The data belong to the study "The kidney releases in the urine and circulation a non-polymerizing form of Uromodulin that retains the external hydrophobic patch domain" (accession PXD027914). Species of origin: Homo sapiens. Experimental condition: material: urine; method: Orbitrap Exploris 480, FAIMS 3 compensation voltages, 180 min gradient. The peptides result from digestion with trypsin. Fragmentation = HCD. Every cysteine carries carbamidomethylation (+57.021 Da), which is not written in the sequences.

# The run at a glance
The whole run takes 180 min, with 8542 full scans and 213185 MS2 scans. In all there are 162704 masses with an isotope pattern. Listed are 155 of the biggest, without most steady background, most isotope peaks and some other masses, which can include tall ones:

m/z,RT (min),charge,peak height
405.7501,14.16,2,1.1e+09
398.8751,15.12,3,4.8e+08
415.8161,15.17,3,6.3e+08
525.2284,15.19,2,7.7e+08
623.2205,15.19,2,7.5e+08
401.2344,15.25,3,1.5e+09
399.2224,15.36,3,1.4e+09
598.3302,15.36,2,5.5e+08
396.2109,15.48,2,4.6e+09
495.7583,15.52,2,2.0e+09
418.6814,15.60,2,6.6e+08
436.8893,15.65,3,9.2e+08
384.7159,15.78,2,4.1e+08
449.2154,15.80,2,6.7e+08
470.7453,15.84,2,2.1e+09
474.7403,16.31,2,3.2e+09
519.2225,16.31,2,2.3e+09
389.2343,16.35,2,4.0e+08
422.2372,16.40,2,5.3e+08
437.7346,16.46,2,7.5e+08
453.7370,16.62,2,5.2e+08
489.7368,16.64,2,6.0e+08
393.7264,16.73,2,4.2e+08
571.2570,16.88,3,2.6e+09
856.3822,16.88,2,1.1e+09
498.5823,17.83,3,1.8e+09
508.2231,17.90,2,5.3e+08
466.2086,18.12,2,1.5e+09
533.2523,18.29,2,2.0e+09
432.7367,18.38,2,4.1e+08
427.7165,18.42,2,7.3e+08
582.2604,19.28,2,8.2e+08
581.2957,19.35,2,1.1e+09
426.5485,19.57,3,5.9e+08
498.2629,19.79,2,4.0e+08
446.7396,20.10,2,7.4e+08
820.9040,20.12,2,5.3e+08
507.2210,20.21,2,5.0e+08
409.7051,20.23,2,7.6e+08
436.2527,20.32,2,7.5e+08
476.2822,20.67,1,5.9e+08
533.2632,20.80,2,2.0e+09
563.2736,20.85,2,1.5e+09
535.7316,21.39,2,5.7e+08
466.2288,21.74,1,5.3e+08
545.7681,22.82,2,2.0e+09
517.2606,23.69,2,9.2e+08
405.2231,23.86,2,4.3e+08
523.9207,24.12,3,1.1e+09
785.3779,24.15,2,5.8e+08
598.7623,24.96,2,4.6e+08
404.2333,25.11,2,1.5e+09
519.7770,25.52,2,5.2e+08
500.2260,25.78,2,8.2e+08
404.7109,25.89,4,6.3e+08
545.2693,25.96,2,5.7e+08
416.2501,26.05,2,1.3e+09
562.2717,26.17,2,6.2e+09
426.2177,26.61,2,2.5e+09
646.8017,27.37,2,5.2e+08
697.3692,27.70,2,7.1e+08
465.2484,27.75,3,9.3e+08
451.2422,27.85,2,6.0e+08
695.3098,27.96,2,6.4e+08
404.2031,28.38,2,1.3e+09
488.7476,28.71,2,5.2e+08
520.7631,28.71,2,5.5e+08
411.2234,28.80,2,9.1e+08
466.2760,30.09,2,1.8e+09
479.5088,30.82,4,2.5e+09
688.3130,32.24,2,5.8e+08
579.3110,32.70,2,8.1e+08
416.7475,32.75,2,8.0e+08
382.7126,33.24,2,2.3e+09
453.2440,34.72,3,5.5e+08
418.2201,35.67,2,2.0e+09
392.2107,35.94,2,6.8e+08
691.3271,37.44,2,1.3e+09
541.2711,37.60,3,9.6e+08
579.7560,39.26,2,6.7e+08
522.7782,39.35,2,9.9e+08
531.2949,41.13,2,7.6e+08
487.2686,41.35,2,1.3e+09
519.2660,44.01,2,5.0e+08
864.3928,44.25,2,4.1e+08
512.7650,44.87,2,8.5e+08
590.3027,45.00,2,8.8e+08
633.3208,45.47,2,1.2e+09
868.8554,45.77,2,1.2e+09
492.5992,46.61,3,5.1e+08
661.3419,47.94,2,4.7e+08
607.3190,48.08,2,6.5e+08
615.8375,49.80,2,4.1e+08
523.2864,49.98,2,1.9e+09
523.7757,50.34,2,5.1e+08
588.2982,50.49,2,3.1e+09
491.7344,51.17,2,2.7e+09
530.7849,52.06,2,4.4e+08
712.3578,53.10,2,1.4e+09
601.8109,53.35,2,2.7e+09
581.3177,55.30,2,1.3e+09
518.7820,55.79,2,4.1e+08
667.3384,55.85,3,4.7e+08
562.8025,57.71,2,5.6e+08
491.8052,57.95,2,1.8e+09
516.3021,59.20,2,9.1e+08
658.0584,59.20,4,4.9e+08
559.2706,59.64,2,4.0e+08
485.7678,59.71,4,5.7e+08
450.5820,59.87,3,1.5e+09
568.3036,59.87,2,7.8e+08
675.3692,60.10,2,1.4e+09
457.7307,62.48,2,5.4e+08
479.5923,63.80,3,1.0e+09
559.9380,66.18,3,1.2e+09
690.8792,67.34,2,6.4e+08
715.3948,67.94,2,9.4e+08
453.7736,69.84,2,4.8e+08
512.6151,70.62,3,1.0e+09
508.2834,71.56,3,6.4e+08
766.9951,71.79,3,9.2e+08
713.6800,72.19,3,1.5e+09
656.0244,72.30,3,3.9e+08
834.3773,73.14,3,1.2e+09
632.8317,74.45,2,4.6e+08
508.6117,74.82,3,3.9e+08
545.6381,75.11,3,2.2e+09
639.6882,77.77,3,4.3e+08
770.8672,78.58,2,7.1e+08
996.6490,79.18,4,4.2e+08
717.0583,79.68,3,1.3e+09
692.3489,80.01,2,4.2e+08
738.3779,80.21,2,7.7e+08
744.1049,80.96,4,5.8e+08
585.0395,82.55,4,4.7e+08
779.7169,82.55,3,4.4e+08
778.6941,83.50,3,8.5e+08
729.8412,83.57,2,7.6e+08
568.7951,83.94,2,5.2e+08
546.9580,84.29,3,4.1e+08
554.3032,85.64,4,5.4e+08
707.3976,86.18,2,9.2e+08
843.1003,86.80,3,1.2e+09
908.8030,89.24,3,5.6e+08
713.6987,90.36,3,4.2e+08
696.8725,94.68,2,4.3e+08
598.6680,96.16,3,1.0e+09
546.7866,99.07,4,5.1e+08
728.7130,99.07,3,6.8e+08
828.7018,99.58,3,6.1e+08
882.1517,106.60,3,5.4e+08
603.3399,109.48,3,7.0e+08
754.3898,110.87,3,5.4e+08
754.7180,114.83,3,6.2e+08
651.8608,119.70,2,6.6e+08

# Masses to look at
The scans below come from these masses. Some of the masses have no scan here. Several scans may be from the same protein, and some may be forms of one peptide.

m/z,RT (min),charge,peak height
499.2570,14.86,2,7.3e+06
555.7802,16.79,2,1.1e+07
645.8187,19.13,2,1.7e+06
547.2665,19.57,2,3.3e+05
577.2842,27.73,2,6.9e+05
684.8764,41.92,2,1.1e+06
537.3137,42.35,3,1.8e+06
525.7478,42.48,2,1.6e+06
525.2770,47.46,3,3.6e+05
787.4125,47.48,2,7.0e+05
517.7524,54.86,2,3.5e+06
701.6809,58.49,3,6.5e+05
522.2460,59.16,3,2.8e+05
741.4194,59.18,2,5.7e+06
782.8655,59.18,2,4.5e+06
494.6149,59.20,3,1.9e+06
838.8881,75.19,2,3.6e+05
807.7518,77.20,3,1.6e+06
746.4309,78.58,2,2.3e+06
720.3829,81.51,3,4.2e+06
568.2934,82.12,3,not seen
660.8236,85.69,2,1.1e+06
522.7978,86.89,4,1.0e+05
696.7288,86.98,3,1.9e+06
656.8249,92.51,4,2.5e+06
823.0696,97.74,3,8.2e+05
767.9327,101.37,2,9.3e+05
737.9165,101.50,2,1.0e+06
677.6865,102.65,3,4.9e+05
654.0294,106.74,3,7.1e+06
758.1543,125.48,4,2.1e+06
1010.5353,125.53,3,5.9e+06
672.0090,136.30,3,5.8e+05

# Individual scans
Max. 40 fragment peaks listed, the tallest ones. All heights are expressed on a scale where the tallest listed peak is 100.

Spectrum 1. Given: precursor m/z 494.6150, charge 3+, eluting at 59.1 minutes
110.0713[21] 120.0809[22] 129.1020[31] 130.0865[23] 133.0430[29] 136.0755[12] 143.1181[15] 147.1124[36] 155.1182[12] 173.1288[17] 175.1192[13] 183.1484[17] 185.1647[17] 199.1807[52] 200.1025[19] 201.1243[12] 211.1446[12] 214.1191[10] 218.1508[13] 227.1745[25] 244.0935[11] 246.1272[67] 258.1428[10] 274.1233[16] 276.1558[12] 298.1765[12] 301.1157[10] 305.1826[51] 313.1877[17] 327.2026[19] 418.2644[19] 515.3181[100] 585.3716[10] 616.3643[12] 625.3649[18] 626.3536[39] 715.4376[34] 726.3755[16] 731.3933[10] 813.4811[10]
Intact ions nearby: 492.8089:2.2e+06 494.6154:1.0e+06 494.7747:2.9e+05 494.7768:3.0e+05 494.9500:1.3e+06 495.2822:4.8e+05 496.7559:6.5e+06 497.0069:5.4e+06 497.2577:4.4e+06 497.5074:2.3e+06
Fragment annotation: y1 at 147.1124, y2 at 218.1508, y3 at 305.1826, y4 at 418.2644, y5 at 515.3181, y8 at 813.4811, b2 at 227.1745, b7 at 726.3755, y1-H2O at 129.1020, y1-NH3 at 130.0865, y2-NH3 at 201.1243, y6-H2O at 625.3649, y6-NH3 at 626.3536, y6-H2O²⁺ at 313.1877, a2 at 199.1807, int. PL-CO at 183.1484, int. AQ at 200.1025, int. PL at 211.1446, int. QD at 244.0935, int. PLS at 298.1765, int. DQG at 301.1157
Rank 1: LLAQDQGLQPLSAK (99%)

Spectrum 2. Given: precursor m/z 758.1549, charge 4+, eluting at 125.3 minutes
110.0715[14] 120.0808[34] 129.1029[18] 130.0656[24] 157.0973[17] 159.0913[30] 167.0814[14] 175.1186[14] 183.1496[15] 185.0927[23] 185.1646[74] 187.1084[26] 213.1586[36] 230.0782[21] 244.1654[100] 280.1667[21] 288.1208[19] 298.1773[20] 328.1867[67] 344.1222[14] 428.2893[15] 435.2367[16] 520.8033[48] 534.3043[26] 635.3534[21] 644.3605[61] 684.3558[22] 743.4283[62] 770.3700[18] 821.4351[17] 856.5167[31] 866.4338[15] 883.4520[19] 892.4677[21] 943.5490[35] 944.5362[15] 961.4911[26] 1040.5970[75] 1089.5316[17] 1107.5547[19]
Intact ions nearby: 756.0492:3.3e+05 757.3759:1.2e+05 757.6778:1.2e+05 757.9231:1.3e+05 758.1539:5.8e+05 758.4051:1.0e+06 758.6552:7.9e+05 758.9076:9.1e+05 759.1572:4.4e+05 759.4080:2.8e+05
Fragment annotation: y2 at 244.1654, y4 at 428.2893, y6 at 644.3605, y7 at 743.4283, y8 at 856.5167, y9 at 943.5490, y10 at 1040.5970, y10²⁺ at 520.8033, b2 at 213.1586, b3 at 328.1867, b7 at 770.3700, b8 at 883.4520, y1-H2O at 129.1029, b8-NH3 at 866.4338, a2 at 185.1646, int. PS-CO at 157.0973, int. PS-H2O at 167.0814, int. PS at 185.0927, int. VS at 187.1084, int. ND at 230.0782, int. IPS-H2O at 280.1667, int. SEA at 288.1208, int. IPS at 298.1773, int. NDN at 344.1222, int. PSIH at 435.2367, int. PSIHV at 534.3043, int. PSIHVT at 635.3534, immonium H at 110.0715, immonium W at 159.0913
Rank 1: VLDVNDNIPSIHVTWASQPSLVSEALPK (90%)

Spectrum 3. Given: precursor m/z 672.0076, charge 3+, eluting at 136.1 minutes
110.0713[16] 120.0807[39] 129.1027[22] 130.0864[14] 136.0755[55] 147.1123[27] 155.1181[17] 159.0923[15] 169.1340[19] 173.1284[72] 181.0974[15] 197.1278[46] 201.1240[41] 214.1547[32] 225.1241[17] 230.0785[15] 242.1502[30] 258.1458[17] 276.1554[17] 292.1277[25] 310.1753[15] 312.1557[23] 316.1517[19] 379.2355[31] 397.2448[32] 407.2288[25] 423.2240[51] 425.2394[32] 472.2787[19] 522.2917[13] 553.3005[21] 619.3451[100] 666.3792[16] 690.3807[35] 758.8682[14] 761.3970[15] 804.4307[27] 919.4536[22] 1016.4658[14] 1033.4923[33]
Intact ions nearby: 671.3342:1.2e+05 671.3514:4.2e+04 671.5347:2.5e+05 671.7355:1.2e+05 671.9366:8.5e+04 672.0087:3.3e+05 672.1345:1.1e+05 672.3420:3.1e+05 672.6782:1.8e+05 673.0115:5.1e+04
Fragment annotation: y1 at 147.1123, y2 at 276.1554, y3 at 423.2240, y4 at 522.2917, y5 at 619.3451, y5²⁺ at 310.1753, y6 at 690.3807, y7 at 804.4307, y8 at 919.4536, y9 at 1033.4923, b2 at 225.1241, b3 at 312.1557, b4 at 425.2394, b5 at 553.3005, b6 at 666.3792, y1-H2O at 129.1027, y1-NH3 at 130.0864, y2-H2O at 258.1458, y9-NH3 at 1016.4658, b4-H2O at 407.2288, a2 at 197.1278, a4 at 397.2448, int. LS-CO at 173.1284, int. LS at 201.1240, int. IQ-CO at 214.1547, int. ND at 230.0785, int. IQ at 242.1502, int. ISD at 316.1517, immonium F at 120.0807
Rank 1: (-17.03)-QLSIQISDINDNAPVFEK (99%)

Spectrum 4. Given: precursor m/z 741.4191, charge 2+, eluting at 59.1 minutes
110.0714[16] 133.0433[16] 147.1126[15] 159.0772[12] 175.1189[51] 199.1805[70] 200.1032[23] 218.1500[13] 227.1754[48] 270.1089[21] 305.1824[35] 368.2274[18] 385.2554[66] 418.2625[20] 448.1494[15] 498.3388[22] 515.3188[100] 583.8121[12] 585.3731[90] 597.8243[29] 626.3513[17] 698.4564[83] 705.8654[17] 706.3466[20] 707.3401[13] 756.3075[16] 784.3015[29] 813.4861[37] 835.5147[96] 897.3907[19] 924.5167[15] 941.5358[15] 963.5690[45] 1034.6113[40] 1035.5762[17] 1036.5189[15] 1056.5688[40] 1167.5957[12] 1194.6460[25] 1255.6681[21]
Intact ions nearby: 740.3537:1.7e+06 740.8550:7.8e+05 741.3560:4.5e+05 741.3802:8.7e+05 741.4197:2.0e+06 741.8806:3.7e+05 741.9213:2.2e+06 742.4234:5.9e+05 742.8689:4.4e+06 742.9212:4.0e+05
Same neutral mass as scan 1, in a different charge state and at about the same time. Shared peaks include scan 1's b2, y1, y2, y3, y4, y5 and y8.
Fragment annotation: y1 at 147.1126, y2 at 218.1500, y3 at 305.1824, y4 at 418.2625, y5 at 515.3188, y8 at 813.4861, y9 at 941.5358, y10 at 1056.5688, y12 at 1255.6681, b2 at 227.1754, y6-NH3 at 626.3513, y9-NH3 at 924.5167, y11-NH3 at 1167.5957, y11-H2O²⁺ at 583.8121, a2 at 199.1805
Rank 1: LLAQDQGLQPLSAK (99%)

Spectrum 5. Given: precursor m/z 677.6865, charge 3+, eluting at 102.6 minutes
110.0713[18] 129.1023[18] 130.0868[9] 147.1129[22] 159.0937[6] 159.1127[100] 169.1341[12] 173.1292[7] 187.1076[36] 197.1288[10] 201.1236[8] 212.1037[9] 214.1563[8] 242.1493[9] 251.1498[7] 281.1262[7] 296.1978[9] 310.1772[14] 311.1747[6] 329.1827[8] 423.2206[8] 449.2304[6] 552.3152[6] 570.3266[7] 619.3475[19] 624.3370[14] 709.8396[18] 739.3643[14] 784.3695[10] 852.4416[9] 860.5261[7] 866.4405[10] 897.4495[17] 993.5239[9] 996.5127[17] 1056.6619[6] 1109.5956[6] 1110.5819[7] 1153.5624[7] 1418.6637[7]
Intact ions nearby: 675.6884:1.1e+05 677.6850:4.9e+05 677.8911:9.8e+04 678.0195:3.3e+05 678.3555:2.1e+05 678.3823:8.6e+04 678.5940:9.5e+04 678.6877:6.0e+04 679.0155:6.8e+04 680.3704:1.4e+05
Compared with scan 3, the neutral mass is about 17.04 Da heavier. Recurring here: that scan's y1, y3, y5 and y5²⁺. Moved by the same mass: that scan's b5 to 570.3266.
Fragment annotation: y1 at 147.1129, y3 at 423.2206, y5 at 619.3475, y5²⁺ at 310.1772, b2 at 242.1493, b3 at 329.1827, b5 at 570.3266, y1-H2O at 129.1023, y1-NH3 at 130.0868, b3-H2O at 311.1747, b5-H2O at 552.3152, a2 at 214.1563
Rank 1: QLSIQISDINDNAPVFEK (90%)

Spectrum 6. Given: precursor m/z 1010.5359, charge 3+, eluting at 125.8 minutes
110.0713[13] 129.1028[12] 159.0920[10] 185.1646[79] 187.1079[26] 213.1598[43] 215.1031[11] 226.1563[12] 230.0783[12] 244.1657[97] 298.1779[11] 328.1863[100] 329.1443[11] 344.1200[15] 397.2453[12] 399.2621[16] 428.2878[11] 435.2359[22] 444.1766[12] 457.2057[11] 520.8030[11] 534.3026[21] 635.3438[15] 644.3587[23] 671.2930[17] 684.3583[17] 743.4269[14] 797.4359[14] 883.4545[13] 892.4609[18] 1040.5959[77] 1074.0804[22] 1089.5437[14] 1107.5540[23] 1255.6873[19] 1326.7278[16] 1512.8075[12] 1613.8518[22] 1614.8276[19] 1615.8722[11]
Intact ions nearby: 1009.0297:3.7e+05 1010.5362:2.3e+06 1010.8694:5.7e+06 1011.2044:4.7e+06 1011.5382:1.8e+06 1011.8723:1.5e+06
Same neutral mass as scan 2, in a different charge state. Recurring here: scan 2's b3, b8, y2, y4, y6, y7, y10 and y10²⁺.
Fragment annotation: y2 at 244.1657, y4 at 428.2878, y6 at 644.3587, y7 at 743.4269, y10 at 1040.5959, y10²⁺ at 520.8030, y12 at 1255.6873, y13 at 1326.7278, y14 at 1512.8075, y15 at 1613.8518, y20²⁺ at 1074.0804, b2 at 213.1598, b3 at 328.1863, b8 at 883.4545, y1-H2O at 129.1028, y2-H2O at 226.1563, a2 at 185.1646, int. VS at 187.1079, int. DV at 215.1031, int. ND at 230.0783, int. IPS at 298.1779, int. DVN at 329.1443, int. NDN at 344.1200, int. PSLV at 397.2453, int. PSIH at 435.2359, int. NDNI at 457.2057, int. PSIHV at 534.3026, immonium H at 110.0713, immonium W at 159.0920
Rank 1: VLDVNDNIPSIHVTWASQPSLVSEALPK (90%)

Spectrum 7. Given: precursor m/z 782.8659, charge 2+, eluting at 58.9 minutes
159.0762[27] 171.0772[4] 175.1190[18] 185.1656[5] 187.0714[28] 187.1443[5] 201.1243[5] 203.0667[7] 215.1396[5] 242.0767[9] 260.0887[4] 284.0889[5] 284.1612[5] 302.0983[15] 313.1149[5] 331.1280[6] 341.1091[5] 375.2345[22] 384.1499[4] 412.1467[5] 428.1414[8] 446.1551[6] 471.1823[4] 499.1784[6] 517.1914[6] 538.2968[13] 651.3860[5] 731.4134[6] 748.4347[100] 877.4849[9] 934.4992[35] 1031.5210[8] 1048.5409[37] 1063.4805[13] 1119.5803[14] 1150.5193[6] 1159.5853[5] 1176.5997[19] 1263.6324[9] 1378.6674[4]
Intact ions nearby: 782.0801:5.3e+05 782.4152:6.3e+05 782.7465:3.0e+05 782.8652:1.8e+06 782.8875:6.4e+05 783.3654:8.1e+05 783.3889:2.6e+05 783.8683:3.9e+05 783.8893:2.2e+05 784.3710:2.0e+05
Fragment annotation: y1 at 175.1190, y3 at 375.2345, y4 at 538.2968, y5 at 651.3860, y6 at 748.4347, y7 at 877.4849, y8 at 934.4992, y9 at 1048.5409, y10 at 1119.5803, y11 at 1176.5997, y12 at 1263.6324, y13 at 1378.6674, b2 at 187.0714, b3 at 302.0983, b5 at 446.1551, b6 at 517.1914, y6-NH3 at 731.4134, y9-NH3 at 1031.5210, b3-H2O at 284.0889, b5-H2O at 428.1414, b6-H2O at 499.1784, a2 at 159.0762, int. SI at 201.1243, int. DS at 203.0667, int. DSG-H2O at 242.0767, int. DSG at 260.0887
Rank 1: DADSGANGEPLYSIR (99%)

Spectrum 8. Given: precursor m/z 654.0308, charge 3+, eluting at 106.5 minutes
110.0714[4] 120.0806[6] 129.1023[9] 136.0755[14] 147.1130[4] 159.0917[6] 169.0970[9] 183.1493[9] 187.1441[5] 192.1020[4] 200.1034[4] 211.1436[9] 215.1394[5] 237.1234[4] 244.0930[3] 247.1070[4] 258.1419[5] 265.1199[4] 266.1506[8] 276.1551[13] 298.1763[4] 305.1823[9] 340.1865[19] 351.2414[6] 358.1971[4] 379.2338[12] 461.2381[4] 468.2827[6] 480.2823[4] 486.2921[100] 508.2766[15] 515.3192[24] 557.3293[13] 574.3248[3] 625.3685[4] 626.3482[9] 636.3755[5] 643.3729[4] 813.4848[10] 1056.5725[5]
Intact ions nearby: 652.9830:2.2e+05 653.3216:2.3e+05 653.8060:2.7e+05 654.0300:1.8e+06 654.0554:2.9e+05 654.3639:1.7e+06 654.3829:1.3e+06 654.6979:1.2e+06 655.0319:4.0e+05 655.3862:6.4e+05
Relative to scan 4, this peptide measures about 478.25 Da heavier. Shared peaks include that scan's y1, y3, y5, y8 and y10.
Fragment annotation: y1 at 147.1130, y3 at 305.1823, y5 at 515.3192, y6 at 643.3729, y8 at 813.4848, y10 at 1056.5725, b2 at 265.1199, y1-H2O at 129.1023, y6-H2O at 625.3685, y6-NH3 at 626.3482, b2-H2O at 247.1070, b4-H2O at 461.2381, b5-H2O at 574.3248, a2 at 237.1234, int. PLS at 298.1763, immonium Y at 136.0755
Rank 1: YTLTLLAQDQGLQPLSAK (90%)

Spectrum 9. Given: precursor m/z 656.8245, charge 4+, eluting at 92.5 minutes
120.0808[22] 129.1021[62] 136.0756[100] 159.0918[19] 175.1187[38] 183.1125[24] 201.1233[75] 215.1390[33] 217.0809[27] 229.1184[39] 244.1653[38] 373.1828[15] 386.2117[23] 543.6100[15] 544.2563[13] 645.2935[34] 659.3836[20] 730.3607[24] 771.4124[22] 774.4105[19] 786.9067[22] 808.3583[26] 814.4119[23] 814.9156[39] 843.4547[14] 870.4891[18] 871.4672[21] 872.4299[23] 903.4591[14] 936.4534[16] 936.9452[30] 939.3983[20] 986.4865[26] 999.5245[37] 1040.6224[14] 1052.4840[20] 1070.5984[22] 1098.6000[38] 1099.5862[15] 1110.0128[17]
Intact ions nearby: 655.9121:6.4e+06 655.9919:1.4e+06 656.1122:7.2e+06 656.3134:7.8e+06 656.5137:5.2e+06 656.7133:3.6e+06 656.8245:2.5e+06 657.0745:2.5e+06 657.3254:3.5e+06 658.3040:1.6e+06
Fragment annotation: y2 at 244.1653, y6 at 843.4547, y12²⁺ at 730.3607, y13²⁺ at 786.9067, b3 at 373.1828, b6 at 645.2935, b7 at 808.3583, b8 at 939.3983, b9 at 1052.4840, y1-H2O at 129.1021, immonium Y at 136.0756, immonium W at 159.0918
Rank 1: RTN(+0.98)GNTYMLLTN(+0.98)ATLDREQWPK (80%); else RTN(+0.98)GNTYMLLTNATLDREQ(+0.98)WPK (5%)
The doubt is over which residue is modified.

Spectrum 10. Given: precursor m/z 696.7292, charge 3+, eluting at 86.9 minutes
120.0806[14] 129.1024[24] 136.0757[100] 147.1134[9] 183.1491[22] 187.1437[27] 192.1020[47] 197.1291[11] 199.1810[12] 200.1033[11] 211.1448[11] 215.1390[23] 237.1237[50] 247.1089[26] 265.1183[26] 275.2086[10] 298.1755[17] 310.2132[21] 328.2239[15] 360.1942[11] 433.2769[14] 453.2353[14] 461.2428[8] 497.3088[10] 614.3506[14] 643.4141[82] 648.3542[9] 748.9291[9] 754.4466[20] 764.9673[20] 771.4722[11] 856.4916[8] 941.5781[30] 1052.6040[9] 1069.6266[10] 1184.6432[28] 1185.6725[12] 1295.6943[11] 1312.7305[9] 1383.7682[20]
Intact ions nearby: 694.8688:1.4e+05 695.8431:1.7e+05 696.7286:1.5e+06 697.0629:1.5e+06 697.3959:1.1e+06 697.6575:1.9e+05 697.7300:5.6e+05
Compared with scan 8, the neutral mass is about 128.10 Da heavier. Recurring here: that scan's b2 and y1. Shifted by that mass: scan 8's y3 to 433.2769 (y4 here), y5 to 643.4141 (y6 here), y6 to 771.4722 (y7 here), y8 to 941.5781 (y9 here), y10 to 1184.6432 (y11 here).
Fragment annotation: y1 at 147.1134, y2 at 275.2086, y4 at 433.2769, y6 at 643.4141, y7 at 771.4722, y9 at 941.5781, y10 at 1069.6266, y11 at 1184.6432, y12 at 1312.7305, y13 at 1383.7682, y14²⁺ at 748.9291, b2 at 265.1183, y1-H2O at 129.1024, y7-NH3 at 754.4466, y10-NH3 at 1052.6040, y12-NH3 at 1295.6943, y12-NH3²⁺ at 648.3542, b2-H2O at 247.1089, b3-H2O at 360.1942, b4-H2O at 461.2428, a2 at 237.1237, int. PL-CO at 183.1491, int. TL-CO at 187.1437, int. TL-H2O at 197.1291, int. AQ at 200.1033, int. PL at 211.1448, int. TL at 215.1390, int. PLS at 298.1755, int. LTL-H2O at 310.2132, int. LTL at 328.2239, int. PLSAK at 497.3088, immonium Y at 136.0757
Rank 1: YTLTLLAQDQGLQPLSAKK (99%)

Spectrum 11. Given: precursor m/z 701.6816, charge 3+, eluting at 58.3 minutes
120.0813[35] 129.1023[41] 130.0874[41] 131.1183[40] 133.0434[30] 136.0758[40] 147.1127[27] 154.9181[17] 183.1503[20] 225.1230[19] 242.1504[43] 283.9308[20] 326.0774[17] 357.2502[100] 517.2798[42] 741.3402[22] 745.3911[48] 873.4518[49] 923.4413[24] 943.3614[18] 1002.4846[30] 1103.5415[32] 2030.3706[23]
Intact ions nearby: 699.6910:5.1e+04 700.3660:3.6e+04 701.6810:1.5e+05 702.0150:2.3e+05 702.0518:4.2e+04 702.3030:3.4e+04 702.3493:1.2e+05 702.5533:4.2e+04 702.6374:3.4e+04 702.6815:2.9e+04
Fragment annotation: y1 at 147.1127, y3 at 357.2502, y4 at 517.2798, y6 at 745.3911, y7 at 873.4518, y8 at 1002.4846, y9 at 1103.5415, b2 at 242.1504, y1-H2O at 129.1023, y1-NH3 at 130.0874, b2-NH3 at 225.1230, immonium C(cam) at 133.0434
Rank 1: LQGKDLN(+0.98)ETTEQDLCPLK (90%)

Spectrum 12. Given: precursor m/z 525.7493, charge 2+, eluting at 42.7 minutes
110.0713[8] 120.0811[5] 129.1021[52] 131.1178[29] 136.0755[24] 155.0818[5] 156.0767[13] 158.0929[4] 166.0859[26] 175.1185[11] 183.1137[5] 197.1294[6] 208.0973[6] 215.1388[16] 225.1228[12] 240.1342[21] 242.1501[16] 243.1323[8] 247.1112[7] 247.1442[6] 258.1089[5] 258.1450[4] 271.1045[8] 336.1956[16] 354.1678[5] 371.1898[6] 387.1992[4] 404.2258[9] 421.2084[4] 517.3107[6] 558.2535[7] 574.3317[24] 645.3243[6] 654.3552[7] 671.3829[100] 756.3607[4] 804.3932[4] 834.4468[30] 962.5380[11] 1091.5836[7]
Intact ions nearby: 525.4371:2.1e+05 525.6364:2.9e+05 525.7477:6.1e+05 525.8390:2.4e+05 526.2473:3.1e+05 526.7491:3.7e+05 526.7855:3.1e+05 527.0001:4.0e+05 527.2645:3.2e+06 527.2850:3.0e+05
Fragment annotation: y1 at 156.0767, y2 at 271.1045, y5 at 558.2535, y7 at 804.3932, b2 at 247.1112, b2-CH4SO at 183.1137, immonium H at 110.0713, immonium F at 120.0811
Rank 1: VM(+15.99)FVTSVDH (70%)

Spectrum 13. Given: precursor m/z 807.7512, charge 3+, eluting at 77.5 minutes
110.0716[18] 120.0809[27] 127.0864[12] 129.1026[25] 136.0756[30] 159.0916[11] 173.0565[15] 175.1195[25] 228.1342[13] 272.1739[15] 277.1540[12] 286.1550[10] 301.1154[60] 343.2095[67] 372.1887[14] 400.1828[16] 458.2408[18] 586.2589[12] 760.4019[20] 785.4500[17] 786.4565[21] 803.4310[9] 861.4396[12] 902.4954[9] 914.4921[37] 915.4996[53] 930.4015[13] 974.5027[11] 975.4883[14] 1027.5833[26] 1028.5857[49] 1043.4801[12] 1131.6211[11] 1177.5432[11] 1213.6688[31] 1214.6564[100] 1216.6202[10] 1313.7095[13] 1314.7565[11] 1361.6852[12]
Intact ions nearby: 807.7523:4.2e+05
Fragment annotation: y1 at 175.1195, y7 at 760.4019, y8 at 861.4396, y9 at 975.4883, y11 at 1177.5432, y13 at 1361.6852, b11 at 1131.6211, y2-NH3 at 286.1550, y4-NH3 at 458.2408, y7-NH3²⁺ at 372.1887, immonium H at 110.0716
Rank 1: IQDSPVAHLVAIDSNTGEVTAQR (90%)

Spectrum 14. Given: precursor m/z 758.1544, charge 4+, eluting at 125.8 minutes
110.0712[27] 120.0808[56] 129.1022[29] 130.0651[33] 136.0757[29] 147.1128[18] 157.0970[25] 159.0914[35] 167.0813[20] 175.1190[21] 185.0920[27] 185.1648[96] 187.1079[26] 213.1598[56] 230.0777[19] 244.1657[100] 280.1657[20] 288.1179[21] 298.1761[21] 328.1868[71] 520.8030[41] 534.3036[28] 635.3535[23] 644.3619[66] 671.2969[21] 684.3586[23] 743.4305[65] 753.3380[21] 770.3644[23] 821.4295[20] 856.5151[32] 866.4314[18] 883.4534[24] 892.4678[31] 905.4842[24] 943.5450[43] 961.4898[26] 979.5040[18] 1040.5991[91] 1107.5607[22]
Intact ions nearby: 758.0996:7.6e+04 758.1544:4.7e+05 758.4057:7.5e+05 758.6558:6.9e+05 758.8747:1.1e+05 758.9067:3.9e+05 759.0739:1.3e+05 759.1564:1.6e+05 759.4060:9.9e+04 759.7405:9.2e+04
Same precursor as scan 2. Shared peaks include that scan's b8, y2, y6, y7, y8, y9, y10 and y10²⁺.
Fragment annotation: y1 at 147.1128, y2 at 244.1657, y6 at 644.3619, y7 at 743.4305, y8 at 856.5151, y9 at 943.5450, y10 at 1040.5991, y10²⁺ at 520.8030, b2 at 213.1598, b3 at 328.1868, b7 at 770.3644, b8 at 883.4534, y1-H2O at 129.1022, b7-NH3 at 753.3380, b8-NH3 at 866.4314, a2 at 185.1648, int. PS-CO at 157.0970, int. PS-H2O at 167.0813, int. PS at 185.0920, int. VS at 187.1079, int. ND at 230.0777, int. IPS-H2O at 280.1657, int. SEA at 288.1179, int. IPS at 298.1761, int. PSIHV at 534.3036, int. PSIHVT at 635.3535, immonium H at 110.0712, immonium W at 159.0914
Rank 1: VLDVNDNIPSIHVTWASQPSLVSEALPK (90%)

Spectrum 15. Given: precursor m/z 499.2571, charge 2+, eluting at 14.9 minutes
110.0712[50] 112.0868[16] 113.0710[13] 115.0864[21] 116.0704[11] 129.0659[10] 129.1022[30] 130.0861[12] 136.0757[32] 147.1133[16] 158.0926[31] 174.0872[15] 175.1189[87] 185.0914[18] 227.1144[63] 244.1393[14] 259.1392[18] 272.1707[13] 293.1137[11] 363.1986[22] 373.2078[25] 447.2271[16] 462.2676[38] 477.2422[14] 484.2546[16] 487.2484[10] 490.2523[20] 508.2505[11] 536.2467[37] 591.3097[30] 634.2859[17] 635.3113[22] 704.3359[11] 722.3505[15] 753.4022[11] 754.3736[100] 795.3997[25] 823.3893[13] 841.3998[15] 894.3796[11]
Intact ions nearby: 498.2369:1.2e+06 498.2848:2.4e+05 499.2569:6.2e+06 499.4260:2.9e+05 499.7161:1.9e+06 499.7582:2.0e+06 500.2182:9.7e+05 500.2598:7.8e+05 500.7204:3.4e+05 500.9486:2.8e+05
Fragment annotation: y1 at 175.1189, y3 at 363.1986, y4 at 462.2676, y5 at 591.3097, y6 at 754.3736, b2 at 244.1393, b4 at 536.2467, b5 at 635.3113, b6 at 722.3505, b7 at 823.3893, y1-NH3 at 158.0926, y2-NH3 at 259.1392, y7-NH3²⁺ at 447.2271, b2-NH3 at 227.1144, b6-H2O at 704.3359, a4 at 508.2505, a7 at 795.3997, precursor-H2O²⁺ at 490.2523, int. YE at 293.1137, immonium R-NH3 at 112.0868, immonium Y at 136.0757
Rank 1: SRYEVSTR (99%)

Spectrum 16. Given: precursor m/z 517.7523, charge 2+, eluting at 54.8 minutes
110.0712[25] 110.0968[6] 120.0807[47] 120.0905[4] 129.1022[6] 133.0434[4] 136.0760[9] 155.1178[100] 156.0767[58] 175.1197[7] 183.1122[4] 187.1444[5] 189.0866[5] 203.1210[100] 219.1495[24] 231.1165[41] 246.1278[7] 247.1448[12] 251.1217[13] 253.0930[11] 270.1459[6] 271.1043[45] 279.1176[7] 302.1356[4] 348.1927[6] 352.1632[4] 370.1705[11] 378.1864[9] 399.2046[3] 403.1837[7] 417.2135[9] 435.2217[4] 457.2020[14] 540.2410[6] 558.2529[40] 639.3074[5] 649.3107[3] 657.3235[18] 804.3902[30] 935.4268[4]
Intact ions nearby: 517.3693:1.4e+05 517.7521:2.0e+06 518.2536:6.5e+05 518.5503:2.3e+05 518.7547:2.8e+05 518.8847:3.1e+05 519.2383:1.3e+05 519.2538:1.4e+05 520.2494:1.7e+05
Fragment annotation: y1 at 156.0767, y2 at 271.1043, y3 at 370.1705, y4 at 457.2020, y5 at 558.2529, y6 at 657.3235, y7 at 804.3902, y8 at 935.4268, b2 at 231.1165, b3 at 378.1864, y2-H2O at 253.0930, y3-H2O at 352.1632, y5-H2O at 540.2410, y6-H2O at 639.3074, a2 at 203.1210, int. TS at 189.0866, int. FV-CO at 219.1495, int. FV at 247.1448, int. MF-CO at 251.1217, int. MF at 279.1176, int. SVD at 302.1356, int. FVT at 348.1927, int. TSVD at 403.1837, int. FVTS at 435.2217, immonium H at 110.0712, immonium F at 120.0807
Rank 1: VMFVTSVDH (99%)

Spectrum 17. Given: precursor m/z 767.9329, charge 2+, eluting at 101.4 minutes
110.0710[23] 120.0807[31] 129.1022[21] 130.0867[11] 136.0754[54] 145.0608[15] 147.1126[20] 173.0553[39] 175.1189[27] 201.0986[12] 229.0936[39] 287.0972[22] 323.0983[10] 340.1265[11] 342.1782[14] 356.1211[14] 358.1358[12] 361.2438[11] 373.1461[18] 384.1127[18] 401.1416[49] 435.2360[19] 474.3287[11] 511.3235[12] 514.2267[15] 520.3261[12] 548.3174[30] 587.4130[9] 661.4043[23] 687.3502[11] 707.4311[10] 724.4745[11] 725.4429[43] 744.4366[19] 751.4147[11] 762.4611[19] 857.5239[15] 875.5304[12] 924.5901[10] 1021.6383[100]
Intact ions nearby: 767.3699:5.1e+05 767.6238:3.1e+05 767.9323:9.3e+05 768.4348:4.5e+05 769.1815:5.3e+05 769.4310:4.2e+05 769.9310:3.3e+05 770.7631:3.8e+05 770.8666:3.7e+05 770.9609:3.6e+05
Fragment annotation: y1 at 147.1126, y3 at 361.2438, y4 at 474.3287, y5 at 587.4130, y6 at 724.4745, y8 at 924.5901, y9 at 1021.6383, y9²⁺ at 511.3235, b1 at 173.0553, b2 at 287.0972, b3 at 401.1416, b4 at 514.2267, y1-H2O at 129.1022, y1-NH3 at 130.0867, b3-NH3 at 384.1127, a1 at 145.0608, a3 at 373.1461, int. NN-CO at 201.0986, int. NN at 229.0936, int. NNL at 342.1782, int. PSLH at 435.2360, int. PSLHL at 548.3174, int. PSLHLI at 661.4043, immonium H at 110.0710
Rank 1: (+43.01)-ENNLPSLHLITIK (90%)

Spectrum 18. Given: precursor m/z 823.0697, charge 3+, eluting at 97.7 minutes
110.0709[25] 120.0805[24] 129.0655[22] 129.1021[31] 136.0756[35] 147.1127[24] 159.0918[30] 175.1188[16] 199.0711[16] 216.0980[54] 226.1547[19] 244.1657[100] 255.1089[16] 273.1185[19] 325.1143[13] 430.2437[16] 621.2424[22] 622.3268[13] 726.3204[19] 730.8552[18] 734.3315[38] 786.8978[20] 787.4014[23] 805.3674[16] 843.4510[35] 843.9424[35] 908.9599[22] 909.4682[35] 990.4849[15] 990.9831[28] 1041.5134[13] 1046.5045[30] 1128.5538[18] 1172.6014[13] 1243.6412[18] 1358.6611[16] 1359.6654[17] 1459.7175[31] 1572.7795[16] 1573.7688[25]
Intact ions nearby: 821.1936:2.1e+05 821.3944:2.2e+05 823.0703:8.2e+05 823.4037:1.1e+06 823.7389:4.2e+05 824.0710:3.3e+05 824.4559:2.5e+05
Fragment annotation: y1 at 147.1127, y2 at 244.1657, y3 at 430.2437, y6 at 843.4510, y9 at 1172.6014, y10 at 1243.6412, y10²⁺ at 622.3268, y11 at 1358.6611, y12 at 1459.7175, y13 at 1572.7795, y13²⁺ at 786.8978, y15²⁺ at 908.9599, y16²⁺ at 990.4849, b2 at 216.0980, b3 at 273.1185, y1-H2O at 129.1021, y2-H2O at 226.1547, b2-NH3 at 199.0711, b3-H2O at 255.1089, immonium Y at 136.0756, immonium W at 159.0918, y13²⁺+i at 787.4014, y15²⁺+i at 909.4682, y16²⁺+i at 990.9831, y11+i at 1359.6654
Rank 1: TNGNTYMLLTN(+0.98)ATLDREQWPK (99%)

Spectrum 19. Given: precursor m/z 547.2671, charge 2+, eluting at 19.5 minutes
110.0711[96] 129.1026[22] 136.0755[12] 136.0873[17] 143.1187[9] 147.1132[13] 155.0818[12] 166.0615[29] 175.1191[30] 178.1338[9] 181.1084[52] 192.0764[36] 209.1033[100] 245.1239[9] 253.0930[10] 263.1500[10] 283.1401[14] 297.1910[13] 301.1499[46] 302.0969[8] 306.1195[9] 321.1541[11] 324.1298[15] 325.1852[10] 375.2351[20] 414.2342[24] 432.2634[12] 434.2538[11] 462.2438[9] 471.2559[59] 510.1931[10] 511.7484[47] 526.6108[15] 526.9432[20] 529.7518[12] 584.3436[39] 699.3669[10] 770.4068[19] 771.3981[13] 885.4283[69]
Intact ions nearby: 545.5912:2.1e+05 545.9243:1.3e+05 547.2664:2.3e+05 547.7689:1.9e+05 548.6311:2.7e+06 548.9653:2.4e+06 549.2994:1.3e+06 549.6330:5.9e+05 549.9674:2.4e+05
Fragment annotation: y1 at 147.1132, y3 at 301.1499, y4 at 414.2342, y5 at 471.2559, y6 at 584.3436, y7 at 699.3669, y8 at 770.4068, y9 at 885.4283, y10²⁺ at 511.7484, b2 at 209.1033, b3 at 324.1298, b5 at 510.1931, y1-H2O at 129.1026, y3-H2O at 283.1401, b3-H2O at 306.1195, a2 at 181.1084, int. HD at 253.0930, int. DAD at 302.0969, immonium H at 110.0711
Rank 1: AHDADLGIN(-17.03)GK (75%)

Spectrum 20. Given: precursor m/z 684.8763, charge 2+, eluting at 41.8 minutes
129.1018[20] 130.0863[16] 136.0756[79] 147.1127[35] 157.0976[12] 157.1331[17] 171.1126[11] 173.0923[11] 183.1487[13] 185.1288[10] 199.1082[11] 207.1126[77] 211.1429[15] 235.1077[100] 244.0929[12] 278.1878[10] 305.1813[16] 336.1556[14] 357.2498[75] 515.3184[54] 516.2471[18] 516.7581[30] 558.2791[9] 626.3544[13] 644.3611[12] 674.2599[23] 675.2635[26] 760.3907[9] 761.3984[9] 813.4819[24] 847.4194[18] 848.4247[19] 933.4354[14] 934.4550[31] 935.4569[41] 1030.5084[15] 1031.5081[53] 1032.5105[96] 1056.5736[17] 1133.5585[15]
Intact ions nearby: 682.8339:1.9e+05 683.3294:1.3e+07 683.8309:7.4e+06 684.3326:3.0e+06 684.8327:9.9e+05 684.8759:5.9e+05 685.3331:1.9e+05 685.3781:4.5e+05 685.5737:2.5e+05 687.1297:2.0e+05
Compared with scan 1, the neutral mass is about 113.09 Da lighter. The peaks in common include scan 1's y1, y3, y5 and y8.
Fragment annotation: y1 at 147.1127, y3 at 305.1813, y5 at 515.3184, y8 at 813.4819, y10 at 1056.5736, b2 at 185.1288, y1-H2O at 129.1018, y1-NH3 at 130.0863, y6-NH3 at 626.3544, b9-NH3 at 934.4550, a2 at 157.1331
Rank 1: LAQDQGLQPLSAK (99%)

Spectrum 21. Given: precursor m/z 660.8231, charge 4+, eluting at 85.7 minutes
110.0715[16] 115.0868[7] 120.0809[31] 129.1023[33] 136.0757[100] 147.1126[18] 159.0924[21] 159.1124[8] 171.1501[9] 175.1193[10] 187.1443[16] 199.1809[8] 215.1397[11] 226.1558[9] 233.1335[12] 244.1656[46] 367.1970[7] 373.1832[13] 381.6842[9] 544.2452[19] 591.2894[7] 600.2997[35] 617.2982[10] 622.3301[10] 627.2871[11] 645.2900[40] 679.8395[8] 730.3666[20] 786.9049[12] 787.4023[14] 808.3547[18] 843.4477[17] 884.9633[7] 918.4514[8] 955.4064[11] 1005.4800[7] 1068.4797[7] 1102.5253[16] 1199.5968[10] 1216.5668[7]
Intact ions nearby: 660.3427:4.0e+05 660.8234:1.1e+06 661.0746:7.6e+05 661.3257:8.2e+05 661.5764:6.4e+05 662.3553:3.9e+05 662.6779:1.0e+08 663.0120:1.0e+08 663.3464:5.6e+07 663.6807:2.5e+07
Compared with scan 18, this peptide measures about 173.08 Da heavier. The peaks in common include scan 18's y1, y2, y6, y10²⁺ and y13²⁺.
Fragment annotation: y1 at 147.1126, y2 at 244.1656, y6 at 843.4477, y10²⁺ at 622.3301, y11²⁺ at 679.8395, y12²⁺ at 730.3666, y13²⁺ at 786.9049, b3 at 373.1832, b5 at 544.2452, b6 at 645.2900, b7 at 808.3547, b8 at 955.4064, b9 at 1068.4797, b10²⁺ at 591.2894, y1-H2O at 129.1023, y2-H2O at 226.1558, b6-H2O at 627.2871, a6 at 617.2982, int. LT-CO at 187.1443, int. LT at 215.1397, immonium Y at 136.0757, immonium W at 159.0924, y13²⁺+i at 787.4023
Rank 1: RTN(+0.98)GNTYM(+15.99)LLTN(+0.98)ATLDREQWPK (90%)

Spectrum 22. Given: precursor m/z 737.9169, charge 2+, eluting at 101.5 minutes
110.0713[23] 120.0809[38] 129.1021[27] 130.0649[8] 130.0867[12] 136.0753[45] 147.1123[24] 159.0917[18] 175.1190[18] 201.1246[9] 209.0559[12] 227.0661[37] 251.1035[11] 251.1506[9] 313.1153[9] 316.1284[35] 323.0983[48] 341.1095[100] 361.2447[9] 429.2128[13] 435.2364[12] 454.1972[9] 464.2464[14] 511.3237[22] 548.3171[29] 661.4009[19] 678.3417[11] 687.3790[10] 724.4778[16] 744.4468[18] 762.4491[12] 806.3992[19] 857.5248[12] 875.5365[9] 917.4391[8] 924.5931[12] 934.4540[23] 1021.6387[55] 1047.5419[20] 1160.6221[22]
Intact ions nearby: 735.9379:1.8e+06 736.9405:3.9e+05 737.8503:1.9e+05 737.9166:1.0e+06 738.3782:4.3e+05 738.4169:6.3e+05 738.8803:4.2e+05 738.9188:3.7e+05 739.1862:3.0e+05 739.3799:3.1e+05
Relative to scan 17, this peptide measures about 60.03 Da lighter. The peaks in common include that scan's y1, y3, y6, y8, y9 and y9²⁺. Moved by the same mass: that scan's b2 to 227.0661, b3 to 341.1095, b4 to 454.1972.
Fragment annotation: y1 at 147.1123, y3 at 361.2447, y6 at 724.4778, y8 at 924.5931, y9 at 1021.6387, y9²⁺ at 511.3237, b2 at 227.0661, b3 at 341.1095, b4 at 454.1972, y1-H2O at 129.1021, y1-NH3 at 130.0867, b2-H2O at 209.0559, b3-H2O at 323.0983, a3 at 313.1153, int. SL at 201.1246, int. LH at 251.1506, int. PSLH at 435.2364, int. PSLHL at 548.3171, int. PSLHLI at 661.4009, immonium H at 110.0713
Rank 1: EN(-17.03)NLPSLHLITIK (70%)

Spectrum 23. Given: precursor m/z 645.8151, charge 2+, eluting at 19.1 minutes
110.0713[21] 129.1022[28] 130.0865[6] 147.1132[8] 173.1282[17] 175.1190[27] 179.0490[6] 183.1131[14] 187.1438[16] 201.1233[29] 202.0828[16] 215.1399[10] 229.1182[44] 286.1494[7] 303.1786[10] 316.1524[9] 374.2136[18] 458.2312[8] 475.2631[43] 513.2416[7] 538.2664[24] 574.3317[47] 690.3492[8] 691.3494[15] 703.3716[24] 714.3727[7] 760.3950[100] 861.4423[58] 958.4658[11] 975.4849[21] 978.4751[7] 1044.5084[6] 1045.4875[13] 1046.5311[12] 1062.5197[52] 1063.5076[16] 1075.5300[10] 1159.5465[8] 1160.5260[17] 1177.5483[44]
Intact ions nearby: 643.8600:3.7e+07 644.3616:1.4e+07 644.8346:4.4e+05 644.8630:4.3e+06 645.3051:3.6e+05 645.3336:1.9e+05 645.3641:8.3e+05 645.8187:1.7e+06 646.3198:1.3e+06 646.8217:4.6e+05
Relative to scan 13, this peptide measures about 1130.62 Da lighter. The peaks in common include scan 13's y1, y7, y8, y9 and y11.
Fragment annotation: y1 at 175.1190, y2 at 303.1786, y3 at 374.2136, y4 at 475.2631, y5 at 574.3317, y6 at 703.3716, y7 at 760.3950, y8 at 861.4423, y9 at 975.4849, y10 at 1062.5197, y11 at 1177.5483, b2 at 229.1182, b3 at 316.1524, y2-NH3 at 286.1494, y4-NH3 at 458.2312, y9-NH3 at 958.4658, y10-H2O at 1044.5084, y10-NH3 at 1045.4875, y11-NH3 at 1160.5260, a2 at 201.1233, int. SN at 202.0828
Rank 1: IDSNTGEVTAQR (99%)

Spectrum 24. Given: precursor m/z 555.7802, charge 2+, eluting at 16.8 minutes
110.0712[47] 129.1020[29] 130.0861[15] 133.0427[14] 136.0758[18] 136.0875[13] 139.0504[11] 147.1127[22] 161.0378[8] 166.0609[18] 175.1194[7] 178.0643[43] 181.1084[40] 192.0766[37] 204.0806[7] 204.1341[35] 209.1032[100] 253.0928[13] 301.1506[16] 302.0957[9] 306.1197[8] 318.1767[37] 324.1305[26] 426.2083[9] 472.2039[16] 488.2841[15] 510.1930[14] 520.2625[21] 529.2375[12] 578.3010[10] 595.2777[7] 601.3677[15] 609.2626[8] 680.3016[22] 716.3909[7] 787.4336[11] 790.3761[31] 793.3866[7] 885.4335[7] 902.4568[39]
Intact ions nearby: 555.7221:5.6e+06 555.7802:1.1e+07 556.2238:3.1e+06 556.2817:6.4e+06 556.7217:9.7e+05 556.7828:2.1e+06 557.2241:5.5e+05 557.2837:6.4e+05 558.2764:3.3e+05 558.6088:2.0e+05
Fragment annotation: y1 at 147.1127, y2 at 204.1341, y3 at 318.1767, y5 at 488.2841, y6 at 601.3677, y7 at 716.3909, y8 at 787.4336, y9 at 902.4568, y10²⁺ at 520.2625, b2 at 209.1032, b3 at 324.1305, b5 at 510.1930, b7 at 680.3016, b8 at 793.3866, y1-H2O at 129.1020, y1-NH3 at 130.0861, y3-NH3 at 301.1506, y9-NH3 at 885.4335, b3-H2O at 306.1197, a2 at 181.1084, int. HD at 253.0928, int. DAD at 302.0957, immonium H at 110.0712
Rank 1: AHDADLGINGK (99%)

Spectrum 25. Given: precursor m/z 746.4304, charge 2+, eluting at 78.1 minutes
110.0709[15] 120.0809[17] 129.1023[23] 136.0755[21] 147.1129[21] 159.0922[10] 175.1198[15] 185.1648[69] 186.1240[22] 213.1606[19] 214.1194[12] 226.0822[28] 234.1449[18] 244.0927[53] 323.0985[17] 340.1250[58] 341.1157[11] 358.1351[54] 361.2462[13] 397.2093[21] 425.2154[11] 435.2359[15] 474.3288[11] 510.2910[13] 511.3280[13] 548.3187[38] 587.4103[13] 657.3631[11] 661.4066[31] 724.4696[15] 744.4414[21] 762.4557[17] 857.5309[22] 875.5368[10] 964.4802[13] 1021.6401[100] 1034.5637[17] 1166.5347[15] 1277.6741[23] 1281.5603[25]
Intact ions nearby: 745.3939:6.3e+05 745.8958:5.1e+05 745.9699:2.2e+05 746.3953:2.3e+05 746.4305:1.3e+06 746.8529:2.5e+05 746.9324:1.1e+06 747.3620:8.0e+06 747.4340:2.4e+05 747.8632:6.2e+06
Against scan 17, the neutral mass is about 43.01 Da lighter. Shared peaks include that scan's y1, y3, y4, y5, y6, y9 and y9²⁺. Moved by the same mass: that scan's b2 to 244.0927, b3 to 358.1351.
Fragment annotation: y1 at 147.1129, y3 at 361.2462, y4 at 474.3288, y5 at 587.4103, y6 at 724.4696, y9 at 1021.6401, y9²⁺ at 511.3280, b2 at 244.0927, b3 at 358.1351, y1-H2O at 129.1023, b2-H2O at 226.0822, b3-H2O at 340.1250, int. PSLH at 435.2359, int. PSLHL at 548.3187, int. PSLHLI at 661.4066, immonium H at 110.0709
Rank 1: ENNLPSLHLITIK (99%)

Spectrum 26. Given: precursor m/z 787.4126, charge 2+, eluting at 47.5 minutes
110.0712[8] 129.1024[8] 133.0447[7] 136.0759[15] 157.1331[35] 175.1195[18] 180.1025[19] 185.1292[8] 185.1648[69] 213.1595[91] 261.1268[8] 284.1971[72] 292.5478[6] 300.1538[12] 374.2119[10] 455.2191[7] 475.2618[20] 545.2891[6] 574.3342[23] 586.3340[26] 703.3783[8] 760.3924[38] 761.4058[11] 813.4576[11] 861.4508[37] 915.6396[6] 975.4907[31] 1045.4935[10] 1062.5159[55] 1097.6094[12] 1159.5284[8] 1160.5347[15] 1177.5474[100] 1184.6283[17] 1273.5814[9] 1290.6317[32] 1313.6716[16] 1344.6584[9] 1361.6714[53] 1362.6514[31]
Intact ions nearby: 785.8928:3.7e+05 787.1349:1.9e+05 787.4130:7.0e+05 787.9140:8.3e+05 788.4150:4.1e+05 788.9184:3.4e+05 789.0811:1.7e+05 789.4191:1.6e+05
Compared with scan 23, this peptide measures about 283.19 Da heavier. Shared peaks include that scan's y4, y5, y6, y7, y8, y9, y10 and y11.
Fragment annotation: y1 at 175.1195, y3 at 374.2119, y4 at 475.2618, y5 at 574.3342, y6 at 703.3783, y7 at 760.3924, y8 at 861.4508, y9 at 975.4907, y10 at 1062.5159, y11 at 1177.5474, y12 at 1290.6317, y13 at 1361.6714, b2 at 213.1595, b3 at 284.1971, y10-NH3 at 1045.4935, y11-H2O at 1159.5284, y11-NH3 at 1160.5347, y12-NH3 at 1273.5814, y13-NH3 at 1344.6584, a2 at 185.1648, int. AI-CO at 157.1331, int. AI at 185.1292, int. AID at 300.1538
Rank 1: LVAIDSNTGEVTAQR (99%)

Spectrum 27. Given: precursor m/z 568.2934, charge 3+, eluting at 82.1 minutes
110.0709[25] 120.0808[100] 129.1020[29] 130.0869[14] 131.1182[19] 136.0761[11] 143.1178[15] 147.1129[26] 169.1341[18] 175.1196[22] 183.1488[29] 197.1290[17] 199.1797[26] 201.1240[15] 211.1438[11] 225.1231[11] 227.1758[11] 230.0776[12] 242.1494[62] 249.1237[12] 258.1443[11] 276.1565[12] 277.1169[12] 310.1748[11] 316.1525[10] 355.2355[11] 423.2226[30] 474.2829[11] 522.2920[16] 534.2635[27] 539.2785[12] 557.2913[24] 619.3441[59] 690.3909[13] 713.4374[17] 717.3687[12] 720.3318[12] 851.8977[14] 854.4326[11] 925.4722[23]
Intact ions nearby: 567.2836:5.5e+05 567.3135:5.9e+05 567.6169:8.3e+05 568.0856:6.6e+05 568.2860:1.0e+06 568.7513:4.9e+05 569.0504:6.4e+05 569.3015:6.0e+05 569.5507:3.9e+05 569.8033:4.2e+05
Relative to scan 5, the neutral mass is about 328.18 Da lighter. Recurring here: scan 5's y1, y3, y5 and y5²⁺. Shifted by that mass: scan 5's b5 to 242.1494 (b2 here).
Fragment annotation: y1 at 147.1129, y2 at 276.1565, y3 at 423.2226, y4 at 522.2920, y5 at 619.3441, y5²⁺ at 310.1748, y6 at 690.3909, b2 at 242.1494, b3 at 355.2355, b5 at 557.2913, y1-H2O at 129.1020, y1-NH3 at 130.0869, y2-H2O at 258.1443, b2-NH3 at 225.1231, b5-H2O at 539.2785, int. PV-CO at 169.1341, int. PV at 197.1290, int. IS at 201.1240, int. ND at 230.0776, int. FE-CO at 249.1237, int. FE at 277.1169, int. ISD at 316.1525, immonium F at 120.0808
Rank 1: IQISDINDNAPVFEK (99%)

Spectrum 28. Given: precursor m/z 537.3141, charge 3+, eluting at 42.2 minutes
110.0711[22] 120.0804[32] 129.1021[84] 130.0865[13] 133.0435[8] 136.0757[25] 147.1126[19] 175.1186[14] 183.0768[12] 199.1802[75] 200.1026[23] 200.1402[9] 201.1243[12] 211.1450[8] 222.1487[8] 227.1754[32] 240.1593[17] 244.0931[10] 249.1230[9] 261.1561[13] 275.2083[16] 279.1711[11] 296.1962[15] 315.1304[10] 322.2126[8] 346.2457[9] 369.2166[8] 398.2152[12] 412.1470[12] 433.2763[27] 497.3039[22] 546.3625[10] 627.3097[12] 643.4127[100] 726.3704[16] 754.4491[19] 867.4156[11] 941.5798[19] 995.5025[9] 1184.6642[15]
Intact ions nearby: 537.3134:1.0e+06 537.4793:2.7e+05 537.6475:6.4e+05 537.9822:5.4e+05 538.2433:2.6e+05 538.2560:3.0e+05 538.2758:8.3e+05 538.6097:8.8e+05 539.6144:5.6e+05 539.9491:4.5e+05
Compared with scan 4, this peptide measures about 128.10 Da heavier. Recurring here: that scan's b2 and y1. Shifted by that mass: that scan's y2 to 346.2457 (y3 here), y3 to 433.2763 (y4 here), y4 to 546.3625 (y5 here), y5 to 643.4127 (y6 here), y8 to 941.5798 (y9 here).
Fragment annotation: y1 at 147.1126, y2 at 275.2083, y3 at 346.2457, y4 at 433.2763, y5 at 546.3625, y6 at 643.4127, y6²⁺ at 322.2126, y9 at 941.5798, y11 at 1184.6642, b2 at 227.1754, b7 at 726.3704, y1-H2O at 129.1021, y1-NH3 at 130.0865, y7-NH3 at 754.4491, a2 at 199.1802, int. AQ at 200.1026, int. AK at 200.1402, int. LS at 201.1243, int. PL at 211.1450, int. QD at 244.0931, int. AQD at 315.1304, int. PLSA at 369.2166
Rank 1: LLAQDQGLQPLSAKK (99%)

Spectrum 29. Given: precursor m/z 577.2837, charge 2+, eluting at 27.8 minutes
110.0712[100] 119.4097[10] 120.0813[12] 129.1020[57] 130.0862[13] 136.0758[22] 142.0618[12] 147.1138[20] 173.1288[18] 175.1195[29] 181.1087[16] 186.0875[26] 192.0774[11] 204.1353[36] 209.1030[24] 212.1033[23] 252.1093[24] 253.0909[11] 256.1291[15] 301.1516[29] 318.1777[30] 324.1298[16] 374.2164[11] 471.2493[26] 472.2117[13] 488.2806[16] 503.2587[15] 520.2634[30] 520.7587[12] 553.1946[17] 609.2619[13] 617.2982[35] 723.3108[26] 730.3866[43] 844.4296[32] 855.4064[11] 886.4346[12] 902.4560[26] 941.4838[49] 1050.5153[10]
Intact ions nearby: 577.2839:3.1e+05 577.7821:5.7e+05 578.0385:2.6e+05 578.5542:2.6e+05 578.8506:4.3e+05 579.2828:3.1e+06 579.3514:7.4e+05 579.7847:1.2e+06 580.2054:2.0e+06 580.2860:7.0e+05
Relative to scan 24, the neutral mass is about 43.01 Da heavier. The peaks in common include scan 24's y1, y2, y3, y5, y9 and y10²⁺. Shifted by that mass: scan 24's b2 to 252.1093, b5 to 553.1946, b7 to 723.3108.
Fragment annotation: y1 at 147.1138, y2 at 204.1353, y3 at 318.1777, y5 at 488.2806, y9 at 902.4560, y10²⁺ at 520.2634, b2 at 252.1093, b5 at 553.1946, b7 at 723.3108, y1-H2O at 129.1020, y1-NH3 at 130.0862, y3-NH3 at 301.1516, y5-NH3 at 471.2493, int. HDA at 324.1298, immonium H at 110.0712
Rank 1: (+43.01)-AHDADLGINGK (85%)

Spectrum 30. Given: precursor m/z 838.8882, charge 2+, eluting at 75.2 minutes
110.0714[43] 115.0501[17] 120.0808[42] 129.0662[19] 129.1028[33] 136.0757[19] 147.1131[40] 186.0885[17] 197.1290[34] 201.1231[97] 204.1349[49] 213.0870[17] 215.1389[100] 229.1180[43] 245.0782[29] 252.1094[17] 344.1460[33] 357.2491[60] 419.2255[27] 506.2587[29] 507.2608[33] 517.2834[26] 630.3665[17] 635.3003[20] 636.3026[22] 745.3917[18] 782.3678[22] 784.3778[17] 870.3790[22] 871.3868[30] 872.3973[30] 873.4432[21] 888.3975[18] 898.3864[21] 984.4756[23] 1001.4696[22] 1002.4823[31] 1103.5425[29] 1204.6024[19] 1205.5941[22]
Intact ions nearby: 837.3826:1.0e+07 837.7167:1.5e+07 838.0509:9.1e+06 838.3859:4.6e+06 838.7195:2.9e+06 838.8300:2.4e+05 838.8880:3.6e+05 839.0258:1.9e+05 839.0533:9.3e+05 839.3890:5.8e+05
Against scan 11, the neutral mass is about 426.26 Da lighter. The peaks in common include that scan's y1, y3, y4, y6, y7, y8 and y9.
Fragment annotation: y1 at 147.1131, y3 at 357.2491, y4 at 517.2834, y5 at 630.3665, y6 at 745.3917, y7 at 873.4432, y8 at 1002.4823, y9 at 1103.5425, y10 at 1204.6024, b2 at 229.1180, b3 at 344.1460, y1-H2O at 129.1028, y8-H2O at 984.4756, a2 at 201.1231
Rank 1: DLN(+0.98)ETTEQDLCPLK (90%)

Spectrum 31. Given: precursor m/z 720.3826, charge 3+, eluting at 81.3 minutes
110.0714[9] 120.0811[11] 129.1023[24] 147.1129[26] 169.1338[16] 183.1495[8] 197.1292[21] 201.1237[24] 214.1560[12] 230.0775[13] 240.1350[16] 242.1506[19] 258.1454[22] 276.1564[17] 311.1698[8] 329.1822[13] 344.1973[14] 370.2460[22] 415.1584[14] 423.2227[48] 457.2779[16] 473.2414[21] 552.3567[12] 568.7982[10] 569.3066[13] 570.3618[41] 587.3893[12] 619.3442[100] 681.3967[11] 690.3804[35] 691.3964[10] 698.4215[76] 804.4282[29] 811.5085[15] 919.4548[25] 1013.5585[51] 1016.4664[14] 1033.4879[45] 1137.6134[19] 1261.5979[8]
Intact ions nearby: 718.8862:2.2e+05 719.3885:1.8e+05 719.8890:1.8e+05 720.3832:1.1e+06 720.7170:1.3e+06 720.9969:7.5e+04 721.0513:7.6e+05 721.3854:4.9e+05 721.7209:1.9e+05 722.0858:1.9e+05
Relative to scan 5, this peptide measures about 128.09 Da heavier. Recurring here: scan 5's y1, y3 and y5. Shifted by that mass: scan 5's b2 to 370.2460 (b3 here), b3 to 457.2779 (b4 here), b5 to 698.4215 (b6 here).
Fragment annotation: y1 at 147.1129, y2 at 276.1564, y3 at 423.2227, y5 at 619.3442, y6 at 690.3804, y7 at 804.4282, y8 at 919.4548, y9 at 1033.4879, y11 at 1261.5979, b3 at 370.2460, b4 at 457.2779, b5 at 570.3618, b6 at 698.4215, b7 at 811.5085, b9 at 1013.5585, y1-H2O at 129.1023, y2-H2O at 258.1454, y9-NH3 at 1016.4664, b2-NH3 at 240.1350, b2-H2O²⁺ at 120.0811, b5-H2O at 552.3567, b6-NH3 at 681.3967, int. PV-CO at 169.1338, int. PV at 197.1292, int. LS at 201.1237, int. QL-CO at 214.1560, int. ND at 230.0775, int. QL at 242.1506, int. QLS-H2O at 311.1698, int. QLS at 329.1822, int. PVF at 344.1973, int. NDNA at 415.1584, int. PVFE at 473.2414
Rank 1: KQLSIQISDINDNAPVFEK (99%)

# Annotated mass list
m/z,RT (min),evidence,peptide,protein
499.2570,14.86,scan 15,SRYEVSTR,PCDH12
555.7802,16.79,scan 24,AHDADLGINGK,PCDH12
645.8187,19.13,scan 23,IDSNTGEVTAQR,PCDH12
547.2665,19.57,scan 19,AHDADLGIN(-17.03)GK (uncertain),"PCDH12, if the peptide is right"
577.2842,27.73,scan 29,(+43.01)-AHDADLGINGK,PCDH12
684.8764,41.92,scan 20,LAQDQGLQPLSAK,PCDH12
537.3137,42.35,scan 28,LLAQDQGLQPLSAKK,PCDH12
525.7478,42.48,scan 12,VM(+15.99)FVTSVDH (uncertain),"PCDH12, if the peptide is right"
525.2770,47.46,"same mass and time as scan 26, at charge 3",LVAIDSNTGEVTAQR,PCDH12
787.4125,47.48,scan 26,LVAIDSNTGEVTAQR,PCDH12
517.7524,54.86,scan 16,VMFVTSVDH,PCDH12
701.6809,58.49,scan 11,LQGKDLN(+0.98)ETTEQDLCPLK,SLITRK1
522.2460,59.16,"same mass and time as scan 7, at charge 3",DADSGANGEPLYSIR,PCDH12
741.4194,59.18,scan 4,LLAQDQGLQPLSAK,PCDH12
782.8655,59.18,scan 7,DADSGANGEPLYSIR,PCDH12
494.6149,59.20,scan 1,LLAQDQGLQPLSAK,PCDH12
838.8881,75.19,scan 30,DLN(+0.98)ETTEQDLCPLK,SLITRK1
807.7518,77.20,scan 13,IQDSPVAHLVAIDSNTGEVTAQR,PCDH12
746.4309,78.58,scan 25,ENNLPSLHLITIK,PCDH12
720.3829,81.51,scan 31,KQLSIQISDINDNAPVFEK,PCDH12
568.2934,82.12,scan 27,IQISDINDNAPVFEK,PCDH12
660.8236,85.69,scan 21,RTN(+0.98)GNTYM(+15.99)LLTN(+0.98)ATLDREQWPK,PCDH12
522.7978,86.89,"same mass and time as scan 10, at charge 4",YTLTLLAQDQGLQPLSAKK,PCDH12
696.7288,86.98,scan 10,YTLTLLAQDQGLQPLSAKK,PCDH12
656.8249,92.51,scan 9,RTN(+0.98)GNTYMLLTN(+0.98)ATLDREQWPK (site uncertain),PCDH12
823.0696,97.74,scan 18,TNGNTYMLLTN(+0.98)ATLDREQWPK,PCDH12
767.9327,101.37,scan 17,(+43.01)-ENNLPSLHLITIK,PCDH12
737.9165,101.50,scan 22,EN(-17.03)NLPSLHLITIK (uncertain),"PCDH12, if the peptide is right"
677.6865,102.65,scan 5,QLSIQISDINDNAPVFEK,PCDH12
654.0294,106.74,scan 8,YTLTLLAQDQGLQPLSAK,PCDH12
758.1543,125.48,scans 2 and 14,VLDVNDNIPSIHVTWASQPSLVSEALPK,PCDH12
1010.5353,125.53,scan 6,VLDVNDNIPSIHVTWASQPSLVSEALPK,PCDH12
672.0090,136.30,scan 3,(-17.03)-QLSIQISDINDNAPVFEK,PCDH12

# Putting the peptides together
- Scans 1, 2, 3, 4, 5, 6, 7, 8, 9, 10, 13, 14, 15, 16, 17, 18, 20, 21, 23, 24, 25, 26, 27, 28, 29 and 31: 19 peptides of Protocadherin-12 (PCDH12, Q9NPG4). These scans cover residues 342-369, 404-494, 499-521, 625-639 and 693-701 of its 1184 residues. Scans 12, 19 and 22 may belong here too.
- Scans 11 and 30: 2 peptides of SLIT and NTRK-like protein 1 (SLITRK1, Q96PX8). These scans cover residues 247-264 of its 696 residues.